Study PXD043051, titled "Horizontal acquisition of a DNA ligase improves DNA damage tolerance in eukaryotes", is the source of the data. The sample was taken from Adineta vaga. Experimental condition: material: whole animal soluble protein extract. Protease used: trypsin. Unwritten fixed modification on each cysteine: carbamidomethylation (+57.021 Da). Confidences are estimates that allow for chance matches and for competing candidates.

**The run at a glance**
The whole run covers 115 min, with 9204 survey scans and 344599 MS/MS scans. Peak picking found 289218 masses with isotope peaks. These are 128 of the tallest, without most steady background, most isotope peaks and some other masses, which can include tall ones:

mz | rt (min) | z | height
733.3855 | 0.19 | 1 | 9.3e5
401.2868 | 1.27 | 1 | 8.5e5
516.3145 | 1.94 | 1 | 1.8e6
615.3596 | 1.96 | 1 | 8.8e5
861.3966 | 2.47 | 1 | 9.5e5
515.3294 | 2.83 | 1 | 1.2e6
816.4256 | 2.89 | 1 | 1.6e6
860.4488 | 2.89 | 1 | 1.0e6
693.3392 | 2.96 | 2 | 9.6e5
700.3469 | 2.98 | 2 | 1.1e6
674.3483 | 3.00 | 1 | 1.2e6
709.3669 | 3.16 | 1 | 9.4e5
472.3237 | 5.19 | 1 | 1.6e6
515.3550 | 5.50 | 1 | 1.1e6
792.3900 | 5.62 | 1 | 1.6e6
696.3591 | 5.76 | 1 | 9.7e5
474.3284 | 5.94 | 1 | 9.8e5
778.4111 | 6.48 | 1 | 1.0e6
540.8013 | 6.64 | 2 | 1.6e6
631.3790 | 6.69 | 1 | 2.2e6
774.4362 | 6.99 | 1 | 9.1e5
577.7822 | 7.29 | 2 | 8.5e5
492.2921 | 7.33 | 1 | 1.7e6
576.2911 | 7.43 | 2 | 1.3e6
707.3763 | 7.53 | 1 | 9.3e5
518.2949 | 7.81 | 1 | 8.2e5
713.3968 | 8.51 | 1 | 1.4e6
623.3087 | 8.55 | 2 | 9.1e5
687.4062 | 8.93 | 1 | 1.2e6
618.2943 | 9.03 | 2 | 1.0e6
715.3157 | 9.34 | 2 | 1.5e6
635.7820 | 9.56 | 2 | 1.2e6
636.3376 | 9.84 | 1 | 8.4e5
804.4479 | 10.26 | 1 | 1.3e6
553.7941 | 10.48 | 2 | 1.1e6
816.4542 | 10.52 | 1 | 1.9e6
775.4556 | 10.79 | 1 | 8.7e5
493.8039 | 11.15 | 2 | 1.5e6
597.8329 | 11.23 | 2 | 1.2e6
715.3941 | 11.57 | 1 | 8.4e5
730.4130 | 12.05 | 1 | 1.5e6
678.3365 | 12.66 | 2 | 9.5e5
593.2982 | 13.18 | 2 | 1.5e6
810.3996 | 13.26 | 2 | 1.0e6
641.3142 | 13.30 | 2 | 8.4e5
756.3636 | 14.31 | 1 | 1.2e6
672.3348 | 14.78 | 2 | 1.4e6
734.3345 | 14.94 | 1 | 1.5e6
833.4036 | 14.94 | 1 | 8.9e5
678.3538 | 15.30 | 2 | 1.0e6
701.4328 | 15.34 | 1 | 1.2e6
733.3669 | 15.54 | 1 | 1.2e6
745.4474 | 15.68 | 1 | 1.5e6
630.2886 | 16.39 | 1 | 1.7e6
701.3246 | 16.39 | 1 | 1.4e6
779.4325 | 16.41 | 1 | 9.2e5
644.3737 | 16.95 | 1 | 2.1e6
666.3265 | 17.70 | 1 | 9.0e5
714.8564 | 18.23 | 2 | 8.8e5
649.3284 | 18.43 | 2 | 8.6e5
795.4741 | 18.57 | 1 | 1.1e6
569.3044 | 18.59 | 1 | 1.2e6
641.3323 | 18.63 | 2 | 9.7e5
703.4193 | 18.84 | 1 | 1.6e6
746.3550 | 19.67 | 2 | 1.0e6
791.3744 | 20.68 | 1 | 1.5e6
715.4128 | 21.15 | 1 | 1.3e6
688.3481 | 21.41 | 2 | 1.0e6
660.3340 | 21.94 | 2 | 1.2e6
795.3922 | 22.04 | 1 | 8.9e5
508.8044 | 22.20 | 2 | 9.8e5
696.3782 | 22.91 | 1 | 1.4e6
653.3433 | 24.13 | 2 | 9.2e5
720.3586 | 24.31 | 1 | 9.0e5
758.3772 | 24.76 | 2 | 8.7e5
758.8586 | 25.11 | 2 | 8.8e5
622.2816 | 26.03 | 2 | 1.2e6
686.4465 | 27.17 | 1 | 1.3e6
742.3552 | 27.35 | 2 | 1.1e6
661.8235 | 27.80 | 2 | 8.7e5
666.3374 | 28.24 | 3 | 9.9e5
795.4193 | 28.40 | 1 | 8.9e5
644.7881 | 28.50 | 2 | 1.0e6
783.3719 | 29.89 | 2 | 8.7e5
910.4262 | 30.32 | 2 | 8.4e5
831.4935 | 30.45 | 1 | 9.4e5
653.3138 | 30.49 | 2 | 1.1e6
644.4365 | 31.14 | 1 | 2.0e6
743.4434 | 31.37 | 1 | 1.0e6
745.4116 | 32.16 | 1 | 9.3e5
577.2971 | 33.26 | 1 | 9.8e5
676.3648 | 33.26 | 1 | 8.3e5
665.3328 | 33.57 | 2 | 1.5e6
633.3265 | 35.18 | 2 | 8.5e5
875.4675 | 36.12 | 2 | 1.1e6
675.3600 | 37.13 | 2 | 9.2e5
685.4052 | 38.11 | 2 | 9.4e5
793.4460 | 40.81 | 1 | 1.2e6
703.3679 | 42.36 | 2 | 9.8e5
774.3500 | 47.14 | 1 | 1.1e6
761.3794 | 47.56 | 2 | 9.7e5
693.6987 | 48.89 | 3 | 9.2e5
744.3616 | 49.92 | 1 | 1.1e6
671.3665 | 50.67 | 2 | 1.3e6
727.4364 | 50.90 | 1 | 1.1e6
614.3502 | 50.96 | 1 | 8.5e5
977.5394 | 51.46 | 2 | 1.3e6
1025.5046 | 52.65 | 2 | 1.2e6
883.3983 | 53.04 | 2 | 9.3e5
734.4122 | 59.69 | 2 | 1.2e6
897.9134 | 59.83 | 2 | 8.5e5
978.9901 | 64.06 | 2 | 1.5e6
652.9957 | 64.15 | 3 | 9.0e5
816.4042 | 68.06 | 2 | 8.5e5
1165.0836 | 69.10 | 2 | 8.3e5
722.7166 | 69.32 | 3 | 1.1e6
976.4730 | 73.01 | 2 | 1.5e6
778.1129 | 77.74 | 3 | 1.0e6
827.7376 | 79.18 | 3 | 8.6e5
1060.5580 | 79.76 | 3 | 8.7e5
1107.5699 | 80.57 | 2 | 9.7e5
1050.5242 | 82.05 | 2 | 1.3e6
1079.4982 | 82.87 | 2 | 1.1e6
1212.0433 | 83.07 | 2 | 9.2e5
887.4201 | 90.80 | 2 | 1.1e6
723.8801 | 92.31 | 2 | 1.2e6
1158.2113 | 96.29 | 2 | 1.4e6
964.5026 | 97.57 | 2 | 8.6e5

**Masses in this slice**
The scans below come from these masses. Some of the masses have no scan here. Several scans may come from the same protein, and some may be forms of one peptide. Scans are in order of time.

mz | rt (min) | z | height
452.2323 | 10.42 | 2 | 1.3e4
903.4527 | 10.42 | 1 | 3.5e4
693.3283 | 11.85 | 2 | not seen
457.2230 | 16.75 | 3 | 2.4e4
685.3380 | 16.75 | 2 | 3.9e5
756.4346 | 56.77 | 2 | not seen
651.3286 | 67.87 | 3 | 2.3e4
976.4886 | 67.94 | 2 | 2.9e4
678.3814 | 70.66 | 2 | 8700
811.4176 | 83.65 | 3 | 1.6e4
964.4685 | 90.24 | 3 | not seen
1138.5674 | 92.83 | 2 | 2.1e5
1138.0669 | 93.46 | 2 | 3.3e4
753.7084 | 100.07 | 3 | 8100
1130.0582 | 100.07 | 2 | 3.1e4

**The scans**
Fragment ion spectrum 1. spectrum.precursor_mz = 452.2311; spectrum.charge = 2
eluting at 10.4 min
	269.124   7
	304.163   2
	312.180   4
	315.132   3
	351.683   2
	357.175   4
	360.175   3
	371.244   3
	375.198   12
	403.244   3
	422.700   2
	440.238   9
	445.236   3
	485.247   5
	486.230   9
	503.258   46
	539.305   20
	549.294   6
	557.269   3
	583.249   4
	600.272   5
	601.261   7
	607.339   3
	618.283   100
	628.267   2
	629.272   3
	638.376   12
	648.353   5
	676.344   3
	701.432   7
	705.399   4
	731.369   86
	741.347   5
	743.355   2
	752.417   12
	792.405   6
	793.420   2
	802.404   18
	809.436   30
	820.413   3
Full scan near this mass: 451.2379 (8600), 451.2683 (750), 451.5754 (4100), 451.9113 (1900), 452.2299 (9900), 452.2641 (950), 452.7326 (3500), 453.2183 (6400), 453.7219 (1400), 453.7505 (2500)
Interpretation: TALDQAER [99%]
Protein: Myosin heavy chain (EDS130_LOCUS11407, A0A814BX04, Adineta ricciae)
Matched peaks: 618.28 (y5), 731.37 (y6), 503.26 (y4), 802.40 (y7), 375.20 (y3), 486.23 (y4-17), 601.26 (y5-17), 600.27 (y5-18), 485.25 (y4-18), 357.18 (internal LDQ), 315.13 (internal DQA), 304.16 (y2)

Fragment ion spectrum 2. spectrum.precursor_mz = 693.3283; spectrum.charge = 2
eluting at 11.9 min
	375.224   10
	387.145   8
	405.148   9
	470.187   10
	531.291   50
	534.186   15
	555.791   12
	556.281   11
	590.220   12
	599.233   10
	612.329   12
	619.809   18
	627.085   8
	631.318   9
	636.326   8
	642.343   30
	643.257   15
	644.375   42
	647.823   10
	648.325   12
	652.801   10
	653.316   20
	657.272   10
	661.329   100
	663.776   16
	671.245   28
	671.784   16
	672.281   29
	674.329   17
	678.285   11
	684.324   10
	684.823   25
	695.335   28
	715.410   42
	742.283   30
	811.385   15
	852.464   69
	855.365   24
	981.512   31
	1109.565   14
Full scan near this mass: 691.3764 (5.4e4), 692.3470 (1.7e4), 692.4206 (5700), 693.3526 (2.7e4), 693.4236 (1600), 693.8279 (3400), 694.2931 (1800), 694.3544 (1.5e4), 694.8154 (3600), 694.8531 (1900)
Interpretation: M(ox)EQEHAIQVER [99%]
Protein: Myosin heavy chain (EDS130_LOCUS11407, A0A814BX04, Adineta ricciae)
Matched peaks: 661.33 (precursor-64(2+)), 852.46 (y7), 531.29 (y4), 644.38 (y5), 715.41 (y6), 981.51 (y8), 742.28 (b6), 671.25 (b5), 855.37 (b7), 619.81 (y10(2+)), 534.19 (b4), 1109.57 (y9), 678.29 (b6-64), 684.32 (precursor-18(2+)), 470.19 (b4-64), 405.15 (b3)

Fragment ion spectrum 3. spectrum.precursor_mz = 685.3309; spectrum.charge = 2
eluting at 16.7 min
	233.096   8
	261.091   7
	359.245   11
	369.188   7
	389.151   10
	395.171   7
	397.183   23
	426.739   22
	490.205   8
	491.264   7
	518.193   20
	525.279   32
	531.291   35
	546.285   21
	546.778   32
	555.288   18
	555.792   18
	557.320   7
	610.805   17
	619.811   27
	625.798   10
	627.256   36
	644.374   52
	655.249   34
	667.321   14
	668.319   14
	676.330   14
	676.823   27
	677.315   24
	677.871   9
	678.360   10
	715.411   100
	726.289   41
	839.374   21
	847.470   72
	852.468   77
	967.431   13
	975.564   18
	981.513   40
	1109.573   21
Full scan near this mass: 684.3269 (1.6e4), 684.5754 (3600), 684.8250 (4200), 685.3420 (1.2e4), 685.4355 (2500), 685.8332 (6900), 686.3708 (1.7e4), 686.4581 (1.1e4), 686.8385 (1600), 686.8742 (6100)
Relative to scan 2, the neutral mass is about 15.99 Da lighter. Recurring here: scan 2's y4, y5, y6, y7, y8, y9 and y10(2+). Shifted by that mass: that scan's b3 to 389.15, b4 to 518.19, b5 to 655.25, b6 to 726.29, b7 to 839.37.
Interpretation: MEQEHAIQVER [99%]
Protein: Myosin heavy chain (EDS130_LOCUS11407, A0A814BX04, Adineta ricciae)
Matched peaks: 715.41 (y6), 852.47 (y7), 644.37 (y5), 726.29 (b6), 981.51 (y8), 627.26 (a5), 531.29 (y4), 655.25 (b5), 546.78 (y9-17(2+)), 619.81 (y10(2+)), 676.82 (precursor-17(2+)), 426.74 (y7(2+)), 546.29 (y9-18(2+)), 1109.57 (y9), 839.37 (b7), 518.19 (b4), 555.79 (y9(2+) M+1), 555.29 (y9(2+)), 610.81 (y10-18(2+)), 676.33 (precursor-18(2+)), 967.43 (b8), 389.15 (b3), 233.10 (a2), 491.26 (y8(2+)), 261.09 (b2), 395.17 (internal QEH)

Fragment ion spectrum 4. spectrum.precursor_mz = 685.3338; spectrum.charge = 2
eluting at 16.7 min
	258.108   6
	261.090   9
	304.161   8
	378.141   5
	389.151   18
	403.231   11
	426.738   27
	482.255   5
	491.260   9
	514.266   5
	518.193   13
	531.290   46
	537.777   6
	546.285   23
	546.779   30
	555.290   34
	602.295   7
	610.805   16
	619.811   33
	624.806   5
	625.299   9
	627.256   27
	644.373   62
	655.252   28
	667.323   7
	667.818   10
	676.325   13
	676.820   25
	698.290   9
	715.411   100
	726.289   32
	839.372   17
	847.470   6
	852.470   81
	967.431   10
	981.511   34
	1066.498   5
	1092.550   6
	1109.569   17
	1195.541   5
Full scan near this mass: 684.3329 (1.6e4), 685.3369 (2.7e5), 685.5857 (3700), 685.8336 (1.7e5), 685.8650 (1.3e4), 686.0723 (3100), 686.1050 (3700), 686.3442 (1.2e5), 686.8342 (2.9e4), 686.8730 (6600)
Same precursor as scan 3 and at about the same time. Recurring here: scan 3's y6, y7, y7(2+), y8, y8(2+), y9, y9(2+) and y10(2+).
Interpretation: MEQEHAIQVER [99%]
Protein: Myosin heavy chain (EDS130_LOCUS11407, A0A814BX04, Adineta ricciae)
Matched peaks: 715.41 (y6), 852.47 (y7), 644.37 (y5), 531.29 (y4), 981.51 (y8), 555.29 (y9(2+)), 619.81 (y10(2+)), 726.29 (b6), 546.78 (y9-17(2+)), 655.25 (b5), 627.26 (a5), 426.74 (y7(2+)), 676.82 (precursor-17(2+)), 546.29 (y9-18(2+)), 389.15 (b3), 839.37 (b7), 1109.57 (y9), 610.81 (y10-18(2+)), 518.19 (b4), 676.33 (precursor-18(2+)), 403.23 (y3), 967.43 (b8), 698.29 (a6), 491.26 (y8(2+)), 261.09 (b2), 304.16 (y2), 258.11 (internal EQ), 1092.55 (y9-17), 482.26 (y8-18(2+)), 514.27 (y4-17), 1066.50 (b9), 1195.54 (b10)

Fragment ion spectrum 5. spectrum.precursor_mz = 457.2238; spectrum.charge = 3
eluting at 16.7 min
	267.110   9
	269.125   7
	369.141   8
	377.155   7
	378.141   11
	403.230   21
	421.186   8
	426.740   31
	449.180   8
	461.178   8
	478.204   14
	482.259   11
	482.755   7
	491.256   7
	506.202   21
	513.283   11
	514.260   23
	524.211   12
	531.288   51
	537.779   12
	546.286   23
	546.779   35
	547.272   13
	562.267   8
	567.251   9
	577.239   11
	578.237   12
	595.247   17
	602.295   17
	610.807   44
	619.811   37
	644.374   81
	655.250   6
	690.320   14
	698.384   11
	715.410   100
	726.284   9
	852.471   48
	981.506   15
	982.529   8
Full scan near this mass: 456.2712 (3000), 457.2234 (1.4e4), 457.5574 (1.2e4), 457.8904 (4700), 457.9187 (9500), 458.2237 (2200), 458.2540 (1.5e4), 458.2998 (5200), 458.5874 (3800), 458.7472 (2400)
The same neutral mass as scan 3, at another charge and at about the same time. Recurring here: that scan's y4, y5, y6, y7, y7(2+), y8, y8(2+) and y10(2+).
Interpretation: MEQEHAIQVER [99%]
Protein: Myosin heavy chain (EDS130_LOCUS11407, A0A814BX04, Adineta ricciae)
Matched peaks: 715.41 (y6), 644.37 (y5), 531.29 (y4), 852.47 (y7), 610.81 (y10-18(2+)), 619.81 (y10(2+)), 546.78 (y9-17(2+)), 426.74 (y7(2+)), 514.26 (y4-17), 546.29 (y9-18(2+)), 403.23 (y3), 981.51 (y8), 524.21 (internal EQEH), 698.38 (y6-17), 513.28 (y4-18), 482.26 (y8-18(2+)), 726.28 (b6), 267.11 (internal EH), 491.26 (y8(2+)), 655.25 (b5)

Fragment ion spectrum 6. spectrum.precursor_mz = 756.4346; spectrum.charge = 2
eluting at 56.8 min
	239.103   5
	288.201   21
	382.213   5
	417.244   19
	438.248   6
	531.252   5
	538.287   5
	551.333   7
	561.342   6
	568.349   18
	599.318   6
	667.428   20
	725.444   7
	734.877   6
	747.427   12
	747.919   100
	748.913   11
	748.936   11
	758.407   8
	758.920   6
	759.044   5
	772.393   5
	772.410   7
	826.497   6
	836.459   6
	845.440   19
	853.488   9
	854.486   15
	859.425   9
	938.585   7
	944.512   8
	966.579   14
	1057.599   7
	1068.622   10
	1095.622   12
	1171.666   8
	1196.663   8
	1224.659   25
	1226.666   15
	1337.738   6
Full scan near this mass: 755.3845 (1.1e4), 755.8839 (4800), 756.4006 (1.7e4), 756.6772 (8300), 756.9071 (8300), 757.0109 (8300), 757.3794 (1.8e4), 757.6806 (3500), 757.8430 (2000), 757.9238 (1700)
Interpretation: RANLIVGEIEELR [99%]
Protein: Myosin heavy chain (EDS130_LOCUS11407, A0A814BX04, Adineta ricciae)
Matched peaks: 747.92 (precursor-17(2+)), 1224.66 (b11), 288.20 (y2), 667.43 (b6), 417.24 (y3), 845.44 (y7), 568.35 (b5), 966.58 (b9), 1095.62 (b10), 747.43 (precursor-18(2+)), 853.49 (b8), 944.51 (y8), 1196.66 (a11), 551.33 (b5-17), 1057.60 (y9), 938.59 (a9), 438.25 (b4-17), 836.46 (b8-17), 1337.74 (b12)

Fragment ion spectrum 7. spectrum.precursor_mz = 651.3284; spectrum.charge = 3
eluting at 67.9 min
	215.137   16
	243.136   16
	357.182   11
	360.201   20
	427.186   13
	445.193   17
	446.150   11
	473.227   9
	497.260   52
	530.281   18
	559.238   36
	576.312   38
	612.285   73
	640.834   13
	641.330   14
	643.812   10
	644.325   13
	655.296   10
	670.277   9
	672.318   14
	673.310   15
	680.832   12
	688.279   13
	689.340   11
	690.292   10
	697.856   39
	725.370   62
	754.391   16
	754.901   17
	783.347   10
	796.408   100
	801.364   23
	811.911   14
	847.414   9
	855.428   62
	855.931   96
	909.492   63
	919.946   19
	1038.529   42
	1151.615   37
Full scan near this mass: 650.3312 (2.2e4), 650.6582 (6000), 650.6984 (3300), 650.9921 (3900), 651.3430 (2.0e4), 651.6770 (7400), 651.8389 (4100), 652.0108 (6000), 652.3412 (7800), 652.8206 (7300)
Interpretation: LESDINELEIALDHANR [99%]
Protein: Myosin heavy chain (EDS130_LOCUS11407, A0A814BX04, Adineta ricciae)
Matched peaks: 796.41 (y7), 855.93 (y15(2+) M+1), 612.29 (y5), 909.49 (y8), 725.37 (y6), 855.43 (y15(2+)), 497.26 (y4), 1038.53 (y9), 697.86 (y12(2+)), 576.31 (y10(2+)), 1151.62 (y10), 801.36 (b7), 360.20 (y3), 919.95 (y16(2+)), 445.19 (b4), 754.39 (y13(2+)), 243.14 (b2), 215.14 (a2), 641.33 (y11(2+) M+1), 672.32 (b6), 811.91 (y14(2+)), 644.33 (a6), 427.19 (b4-18), 640.83 (y11(2+)), 689.34 (y12-17(2+)), 783.35 (b7-18), 655.30 (b6-17)

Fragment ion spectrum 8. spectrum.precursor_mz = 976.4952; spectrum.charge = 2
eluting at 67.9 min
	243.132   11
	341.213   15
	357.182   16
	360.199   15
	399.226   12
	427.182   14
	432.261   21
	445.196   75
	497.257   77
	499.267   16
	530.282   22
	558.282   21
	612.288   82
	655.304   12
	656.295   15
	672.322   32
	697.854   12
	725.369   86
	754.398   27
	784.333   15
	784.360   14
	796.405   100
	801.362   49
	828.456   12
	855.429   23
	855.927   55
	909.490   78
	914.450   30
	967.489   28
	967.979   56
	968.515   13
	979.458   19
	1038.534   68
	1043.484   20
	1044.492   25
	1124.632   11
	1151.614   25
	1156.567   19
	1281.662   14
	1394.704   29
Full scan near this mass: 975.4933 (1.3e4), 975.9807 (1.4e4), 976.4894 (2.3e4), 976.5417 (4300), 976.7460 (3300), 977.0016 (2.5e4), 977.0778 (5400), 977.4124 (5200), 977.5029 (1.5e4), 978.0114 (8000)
The same neutral mass as scan 7, at another charge and at about the same time. The peaks in common include that scan's y6, y7, y8, y9, y10, y12(2+), y13(2+) and y15(2+).
Interpretation: LESDINELEIALDHANR [99%]
Protein: Myosin heavy chain (EDS130_LOCUS11407, A0A814BX04, Adineta ricciae)
Matched peaks: 796.41 (y7), 725.37 (y6), 612.29 (y5), 909.49 (y8), 497.26 (y4), 445.20 (b4), 1038.53 (y9), 967.98 (precursor-17(2+)), 801.36 (b7), 672.32 (b6), 914.45 (b8), 1394.70 (y12), 967.49 (precursor-18(2+)), 754.40 (y13(2+)), 1044.49 (b9 M+1), 1151.61 (y10), 855.43 (y15(2+)), 530.28 (a5), 558.28 (b5), 1043.48 (b9), 1156.57 (b10), 784.33 (b7-17), 360.20 (y3), 427.18 (b4-18), 697.85 (y12(2+)), 655.30 (b6-17), 243.13 (b2)

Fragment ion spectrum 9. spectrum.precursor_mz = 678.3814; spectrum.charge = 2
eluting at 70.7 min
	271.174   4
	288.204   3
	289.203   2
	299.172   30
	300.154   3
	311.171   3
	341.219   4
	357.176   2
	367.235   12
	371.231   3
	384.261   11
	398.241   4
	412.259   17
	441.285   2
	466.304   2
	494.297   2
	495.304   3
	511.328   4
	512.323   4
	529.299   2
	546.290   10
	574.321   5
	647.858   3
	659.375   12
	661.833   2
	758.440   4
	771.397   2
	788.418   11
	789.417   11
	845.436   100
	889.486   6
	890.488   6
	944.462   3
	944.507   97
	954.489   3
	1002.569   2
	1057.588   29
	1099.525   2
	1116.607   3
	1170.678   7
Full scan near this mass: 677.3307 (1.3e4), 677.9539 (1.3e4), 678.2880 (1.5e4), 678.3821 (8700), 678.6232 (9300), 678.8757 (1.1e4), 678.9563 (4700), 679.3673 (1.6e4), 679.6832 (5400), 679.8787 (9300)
Relative to scan 6, this peptide measures about 156.11 Da lighter. Shared peaks include scan 6's y2, y7, y8 and y9. Moved by the same mass: scan 6's b6 to 511.33 (b5 here).
Interpretation: ANLIVGEIEELR [99%]
Protein: Myosin heavy chain (EDS130_LOCUS11407, A0A814BX04, Adineta ricciae)
Matched peaks: 845.44 (y7), 944.51 (y8), 299.17 (b3), 1057.59 (y9), 412.26 (b4), 659.38 (y5), 789.42 (y6 M+1), 788.42 (y6), 384.26 (a4), 546.29 (y4), 1170.68 (y10), 511.33 (b5), 341.22 (internal NLI), 271.17 (a3), 288.20 (y2), 300.15 (internal GEI), 494.30 (b5-17), 529.30 (y9(2+)), 771.40 (y6-17)
Another precursor seems to contribute: LQNIMAIANELK [z=2] - 574.32 (y5), 758.44 (y7), 889.49 (y8), 1002.57 (y9), 1116.61 (y10)

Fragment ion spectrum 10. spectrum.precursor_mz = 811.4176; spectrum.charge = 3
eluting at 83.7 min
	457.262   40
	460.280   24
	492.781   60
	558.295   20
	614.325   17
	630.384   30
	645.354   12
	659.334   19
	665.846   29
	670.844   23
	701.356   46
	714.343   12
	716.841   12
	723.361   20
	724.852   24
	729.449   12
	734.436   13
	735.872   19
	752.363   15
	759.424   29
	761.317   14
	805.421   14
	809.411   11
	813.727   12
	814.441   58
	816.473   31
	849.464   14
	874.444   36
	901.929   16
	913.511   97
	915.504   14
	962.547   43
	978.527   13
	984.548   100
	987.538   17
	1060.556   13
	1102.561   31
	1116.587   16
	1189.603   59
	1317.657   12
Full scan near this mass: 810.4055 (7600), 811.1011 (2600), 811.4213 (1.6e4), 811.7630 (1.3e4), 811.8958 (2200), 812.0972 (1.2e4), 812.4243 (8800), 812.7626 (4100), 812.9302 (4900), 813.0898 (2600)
Interpretation: RQLESSIVAMQSDLDEAVAELK [99%]
Protein: Myosin heavy chain (EDS130_LOCUS11407, A0A814BX04, Adineta ricciae)
Matched peaks: 984.55 (b9), 913.51 (b8), 492.78 (b9(2+)), 1189.60 (y11), 814.44 (b7), 701.36 (b6), 457.26 (b8(2+)), 874.44 (y8), 1102.56 (y10), 630.38 (y6), 759.42 (y7), 665.85 (b12(2+)), 460.28 (y4), 724.85 (y13(2+)), 558.30 (b10(2+)), 723.36 (b13(2+)), 659.33 (y12(2+)), 614.33 (b5), 987.54 (y9), 901.93 (b16(2+)), 805.42 (precursor-18(3+)), 714.34 (b13-18(2+)), 1317.66 (y12)

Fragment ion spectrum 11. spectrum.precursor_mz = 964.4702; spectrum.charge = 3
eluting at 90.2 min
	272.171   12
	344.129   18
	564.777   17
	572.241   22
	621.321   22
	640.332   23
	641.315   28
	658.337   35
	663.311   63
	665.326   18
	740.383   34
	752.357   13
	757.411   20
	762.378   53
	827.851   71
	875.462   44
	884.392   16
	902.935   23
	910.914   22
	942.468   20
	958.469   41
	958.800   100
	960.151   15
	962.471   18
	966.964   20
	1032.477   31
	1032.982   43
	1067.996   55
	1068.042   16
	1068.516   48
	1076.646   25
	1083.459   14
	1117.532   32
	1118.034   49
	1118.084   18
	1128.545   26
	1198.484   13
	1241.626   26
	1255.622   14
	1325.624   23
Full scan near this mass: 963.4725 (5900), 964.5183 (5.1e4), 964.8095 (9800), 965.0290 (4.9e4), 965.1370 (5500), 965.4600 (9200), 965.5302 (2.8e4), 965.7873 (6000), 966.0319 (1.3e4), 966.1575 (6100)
Interpretation: QLESSIVAMQSDLDEAVAELKNSEER [90%]
Protein: Myosin heavy chain (EDS130_LOCUS11407, A0A814BX04, Adineta ricciae)
Matched peaks: 958.80 (precursor-17(3+)), 1068.00 (y19(2+)), 762.38 (y6), 1118.03 (y20(2+) M+1), 875.46 (y7), 1032.98 (y18(2+) M+1), 958.47 (precursor-18(3+)), 658.34 (b6), 740.38 (b7-17), 1117.53 (y20(2+)), 1032.48 (y18(2+)), 641.32 (b6-17), 902.94 (y16(2+)), 640.33 (b6-18), 1325.62 (y24(2+)), 757.41 (b7), 966.96 (y17(2+)), 942.47 (b9-17)

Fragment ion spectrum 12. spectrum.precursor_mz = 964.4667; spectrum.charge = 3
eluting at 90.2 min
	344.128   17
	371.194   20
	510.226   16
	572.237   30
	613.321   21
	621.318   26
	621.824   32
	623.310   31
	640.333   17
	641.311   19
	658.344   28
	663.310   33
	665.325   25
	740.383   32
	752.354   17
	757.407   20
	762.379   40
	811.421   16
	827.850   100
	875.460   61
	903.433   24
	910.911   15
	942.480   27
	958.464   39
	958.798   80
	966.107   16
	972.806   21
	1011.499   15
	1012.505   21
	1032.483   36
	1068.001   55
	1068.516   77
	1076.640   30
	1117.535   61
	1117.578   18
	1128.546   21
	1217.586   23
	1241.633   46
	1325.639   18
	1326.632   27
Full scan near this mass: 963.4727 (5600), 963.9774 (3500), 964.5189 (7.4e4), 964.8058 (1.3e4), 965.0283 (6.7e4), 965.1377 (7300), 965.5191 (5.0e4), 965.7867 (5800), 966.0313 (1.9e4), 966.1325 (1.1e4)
The same precursor as scan 11 and at about the same time. The peaks in common include that scan's b6, b7, y6, y7, y18(2+), y19(2+), y20(2+) and y24(2+).
Interpretation: QLESSIVAMQSDLDEAVAELKNSEER [90%]
Protein: Myosin heavy chain (EDS130_LOCUS11407, A0A814BX04, Adineta ricciae)
Matched peaks: 958.80 (precursor-17(3+)), 875.46 (y7), 1117.54 (y20(2+)), 1068.00 (y19(2+)), 762.38 (y6), 958.46 (precursor-18(3+)), 1032.48 (y18(2+)), 740.38 (b7-17), 658.34 (b6), 1217.59 (y22(2+)), 371.19 (b3), 757.41 (b7), 641.31 (b6-17), 1325.64 (y24(2+)), 640.33 (b6-18), 811.42 (b8-17)

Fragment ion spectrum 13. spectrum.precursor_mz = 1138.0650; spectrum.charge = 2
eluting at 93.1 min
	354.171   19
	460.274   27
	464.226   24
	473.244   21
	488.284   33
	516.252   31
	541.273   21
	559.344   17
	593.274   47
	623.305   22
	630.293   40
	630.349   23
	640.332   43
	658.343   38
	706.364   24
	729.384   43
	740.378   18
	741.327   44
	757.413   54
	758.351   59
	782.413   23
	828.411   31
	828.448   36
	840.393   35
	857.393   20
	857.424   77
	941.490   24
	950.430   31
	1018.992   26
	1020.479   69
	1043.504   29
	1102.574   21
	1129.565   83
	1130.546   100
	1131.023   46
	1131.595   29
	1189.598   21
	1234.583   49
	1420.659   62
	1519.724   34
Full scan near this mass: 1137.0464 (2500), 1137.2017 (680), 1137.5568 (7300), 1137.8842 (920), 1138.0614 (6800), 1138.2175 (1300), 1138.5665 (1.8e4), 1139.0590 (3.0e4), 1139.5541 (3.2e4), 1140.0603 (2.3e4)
Compared with scan 10, the neutral mass is about 157.12 Da lighter. Shared peaks include that scan's y4, y10 and y11.
Interpretation: (pyro)-QLESSIVAM(ox)QSDLDEAVAELK [90%]
Protein: Myosin heavy chain (EDS130_LOCUS11407, A0A814BX04, Adineta ricciae)
Matched peaks: 857.42 (y8-17), 460.27 (y4), 623.31 (b6-18), 1102.57 (y10), 1189.60 (y11), 354.17 (b3), 740.38 (b7), 559.34 (y5)

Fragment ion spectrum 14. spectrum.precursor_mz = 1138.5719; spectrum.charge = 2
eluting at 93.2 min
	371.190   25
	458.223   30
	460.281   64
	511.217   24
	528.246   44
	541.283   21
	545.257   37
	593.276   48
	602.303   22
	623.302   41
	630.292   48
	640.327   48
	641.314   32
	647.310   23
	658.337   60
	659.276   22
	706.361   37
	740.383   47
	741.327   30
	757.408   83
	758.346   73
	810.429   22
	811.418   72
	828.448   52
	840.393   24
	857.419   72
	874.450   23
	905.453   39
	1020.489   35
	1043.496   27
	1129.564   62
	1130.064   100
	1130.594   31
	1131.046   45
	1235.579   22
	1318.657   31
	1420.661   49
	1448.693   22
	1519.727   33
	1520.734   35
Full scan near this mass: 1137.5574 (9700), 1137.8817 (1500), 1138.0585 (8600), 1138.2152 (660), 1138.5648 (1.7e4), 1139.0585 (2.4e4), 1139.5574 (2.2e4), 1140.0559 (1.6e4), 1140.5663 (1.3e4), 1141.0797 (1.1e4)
Compared with scan 10, this peptide measures about 156.10 Da lighter. Shared peaks include scan 10's y4 and y8. Moved by the same mass: that scan's b5 to 458.22 (b4 here), b6 to 545.26 (b5 here), b7 to 658.34 (b6 here), b8 to 757.41 (b7 here), b9 to 828.45 (b8 here).
Interpretation: QLESSIVAMQSDLDEAVAELK [70%]; else QLESSIVAM(ox)QADLDEAVAELK [20%]
More than one peptide fits the precursor and some of the fragments.
Protein: Myosin heavy chain (EDS130_LOCUS11407, A0A814BX04, Adineta ricciae), if the peptide is right
Matched peaks (first sequence): 1130.06 (precursor-17(2+)), 757.41 (b7), 811.42 (b8-17), 857.42 (y8-17), 460.28 (y4), 1129.56 (precursor-18(2+)), 658.34 (b6), 828.45 (b8), 640.33 (b6-18), 740.38 (b7-17), 545.26 (b5), 1520.73 (y14 M+1), 1519.73 (y14), 641.31 (b6-17), 458.22 (b4), 371.19 (b3), 874.45 (y8), 810.43 (b8-18), 1448.69 (y13)

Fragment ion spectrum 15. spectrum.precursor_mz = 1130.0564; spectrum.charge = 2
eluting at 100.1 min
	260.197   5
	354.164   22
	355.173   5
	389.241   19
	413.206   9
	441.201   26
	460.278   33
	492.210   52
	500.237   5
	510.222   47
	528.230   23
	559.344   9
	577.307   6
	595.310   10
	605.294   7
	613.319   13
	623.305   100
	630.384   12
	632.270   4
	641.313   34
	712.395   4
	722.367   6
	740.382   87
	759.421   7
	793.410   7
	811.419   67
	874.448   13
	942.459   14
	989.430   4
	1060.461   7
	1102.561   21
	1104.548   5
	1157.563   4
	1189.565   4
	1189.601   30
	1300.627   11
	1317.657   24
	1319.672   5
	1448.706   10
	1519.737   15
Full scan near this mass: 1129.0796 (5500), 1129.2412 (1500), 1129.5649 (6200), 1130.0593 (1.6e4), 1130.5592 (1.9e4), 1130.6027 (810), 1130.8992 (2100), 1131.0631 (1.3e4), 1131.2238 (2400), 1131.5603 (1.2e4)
Compared with scan 13, the neutral mass is about 16.02 Da lighter. Shared peaks include that scan's b3, b7, y4, y5, y10 and y11.
Interpretation: (pyro)-QLESSIVAMQSDLDEAVAELK [99%]
Protein: Myosin heavy chain (EDS130_LOCUS11407, A0A814BX04, Adineta ricciae)
Matched peaks: 623.31 (b6-18), 740.38 (b7), 811.42 (b8), 510.22 (b5-18), 641.31 (b6), 460.28 (y4), 1189.60 (y11), 441.20 (b4), 1317.66 (y12), 528.23 (b5), 354.16 (b3), 1102.56 (y10), 389.24 (y3), 1519.74 (y14), 942.46 (b9), 874.45 (y8), 613.32 (a6), 630.38 (y6), 1300.63 (y12-17), 1448.71 (y13), 595.31 (y11(2+)), 559.34 (y5), 413.21 (a4), 793.41 (b8-18), 759.42 (y7), 722.37 (b7-18), 260.20 (y2), 500.24 (a5), 1157.56 (b11)

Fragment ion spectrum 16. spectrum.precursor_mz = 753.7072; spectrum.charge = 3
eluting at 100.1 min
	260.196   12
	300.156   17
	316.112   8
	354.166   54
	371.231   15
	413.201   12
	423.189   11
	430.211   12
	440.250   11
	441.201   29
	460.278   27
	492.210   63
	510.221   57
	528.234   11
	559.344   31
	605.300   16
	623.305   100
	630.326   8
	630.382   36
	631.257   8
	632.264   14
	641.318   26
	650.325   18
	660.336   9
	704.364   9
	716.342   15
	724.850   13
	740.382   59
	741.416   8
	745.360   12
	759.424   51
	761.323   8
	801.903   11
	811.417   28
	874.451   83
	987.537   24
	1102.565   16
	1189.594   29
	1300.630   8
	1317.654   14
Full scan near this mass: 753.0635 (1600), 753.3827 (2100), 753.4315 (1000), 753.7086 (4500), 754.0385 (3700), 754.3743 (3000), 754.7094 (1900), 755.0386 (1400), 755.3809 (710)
Same neutral mass as scan 15, in a different charge state and at about the same time. Recurring here: scan 15's y4, y5, y6, y7, y8, y10, y11 and y12.
Interpretation: (pyro)-QLESSIVAMQSDLDEAVAELK [99%]
Protein: Myosin heavy chain (EDS130_LOCUS11407, A0A814BX04, Adineta ricciae)
Matched peaks: 623.31 (b6-18), 874.45 (y8), 740.38 (b7), 510.22 (b5-18), 354.17 (b3), 759.42 (y7), 630.38 (y6), 559.34 (y5), 441.20 (b4), 1189.59 (y11), 811.42 (b8), 460.28 (y4), 641.32 (b6), 987.54 (y9), 650.33 (y12-18(2+)), 300.16 (internal EAV), 1102.57 (y10), 371.23 (y3-18), 716.34 (y13-17(2+)), 1317.65 (y12), 724.85 (y13(2+)), 260.20 (y2), 430.21 (internal VAMQ), 413.20 (a4), 423.19 (b4-18), 528.23 (b5), 741.42 (y7-18), 316.11 (internal DEA), 1300.63 (y12-17)

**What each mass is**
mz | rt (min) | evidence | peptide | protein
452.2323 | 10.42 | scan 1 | TALDQAER | Myosin heavy chain (A0A814BX04)
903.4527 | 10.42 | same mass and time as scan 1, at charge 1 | TALDQAER | Myosin heavy chain (A0A814BX04)
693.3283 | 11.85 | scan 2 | M(ox)EQEHAIQVER | Myosin heavy chain (A0A814BX04)
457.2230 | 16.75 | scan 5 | MEQEHAIQVER | Myosin heavy chain (A0A814BX04)
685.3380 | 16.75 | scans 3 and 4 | MEQEHAIQVER | Myosin heavy chain (A0A814BX04)
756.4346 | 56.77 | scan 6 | RANLIVGEIEELR | Myosin heavy chain (A0A814BX04)
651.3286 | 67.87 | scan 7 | LESDINELEIALDHANR | Myosin heavy chain (A0A814BX04)
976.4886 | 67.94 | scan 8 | LESDINELEIALDHANR | Myosin heavy chain (A0A814BX04)
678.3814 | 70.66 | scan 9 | ANLIVGEIEELR | Myosin heavy chain (A0A814BX04)
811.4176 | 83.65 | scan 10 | RQLESSIVAMQSDLDEAVAELK | Myosin heavy chain (A0A814BX04)
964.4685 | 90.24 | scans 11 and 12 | QLESSIVAMQSDLDEAVAELKNSEER | Myosin heavy chain (A0A814BX04)
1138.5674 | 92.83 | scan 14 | QLESSIVAMQSDLDEAVAELK (uncertain) | Myosin heavy chain (A0A814BX04), if the peptide is right
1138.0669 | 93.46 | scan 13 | (pyro)-QLESSIVAM(ox)QSDLDEAVAELK | Myosin heavy chain (A0A814BX04)
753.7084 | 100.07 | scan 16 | (pyro)-QLESSIVAMQSDLDEAVAELK | Myosin heavy chain (A0A814BX04)
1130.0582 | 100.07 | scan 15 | (pyro)-QLESSIVAMQSDLDEAVAELK | Myosin heavy chain (A0A814BX04)

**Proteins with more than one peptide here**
- Scans 1, 2, 3, 4, 5, 6, 7, 8, 9, 10, 11, 12, 13, 15 and 16: 8 peptides of Myosin heavy chain (EDS130_LOCUS11407, A0A814BX04, Adineta ricciae). These scans cover residues 1619-1635, 1678-1698, 1729-1755 and 1772-1782 of its 1960 residues. Scan 14 may belong here too.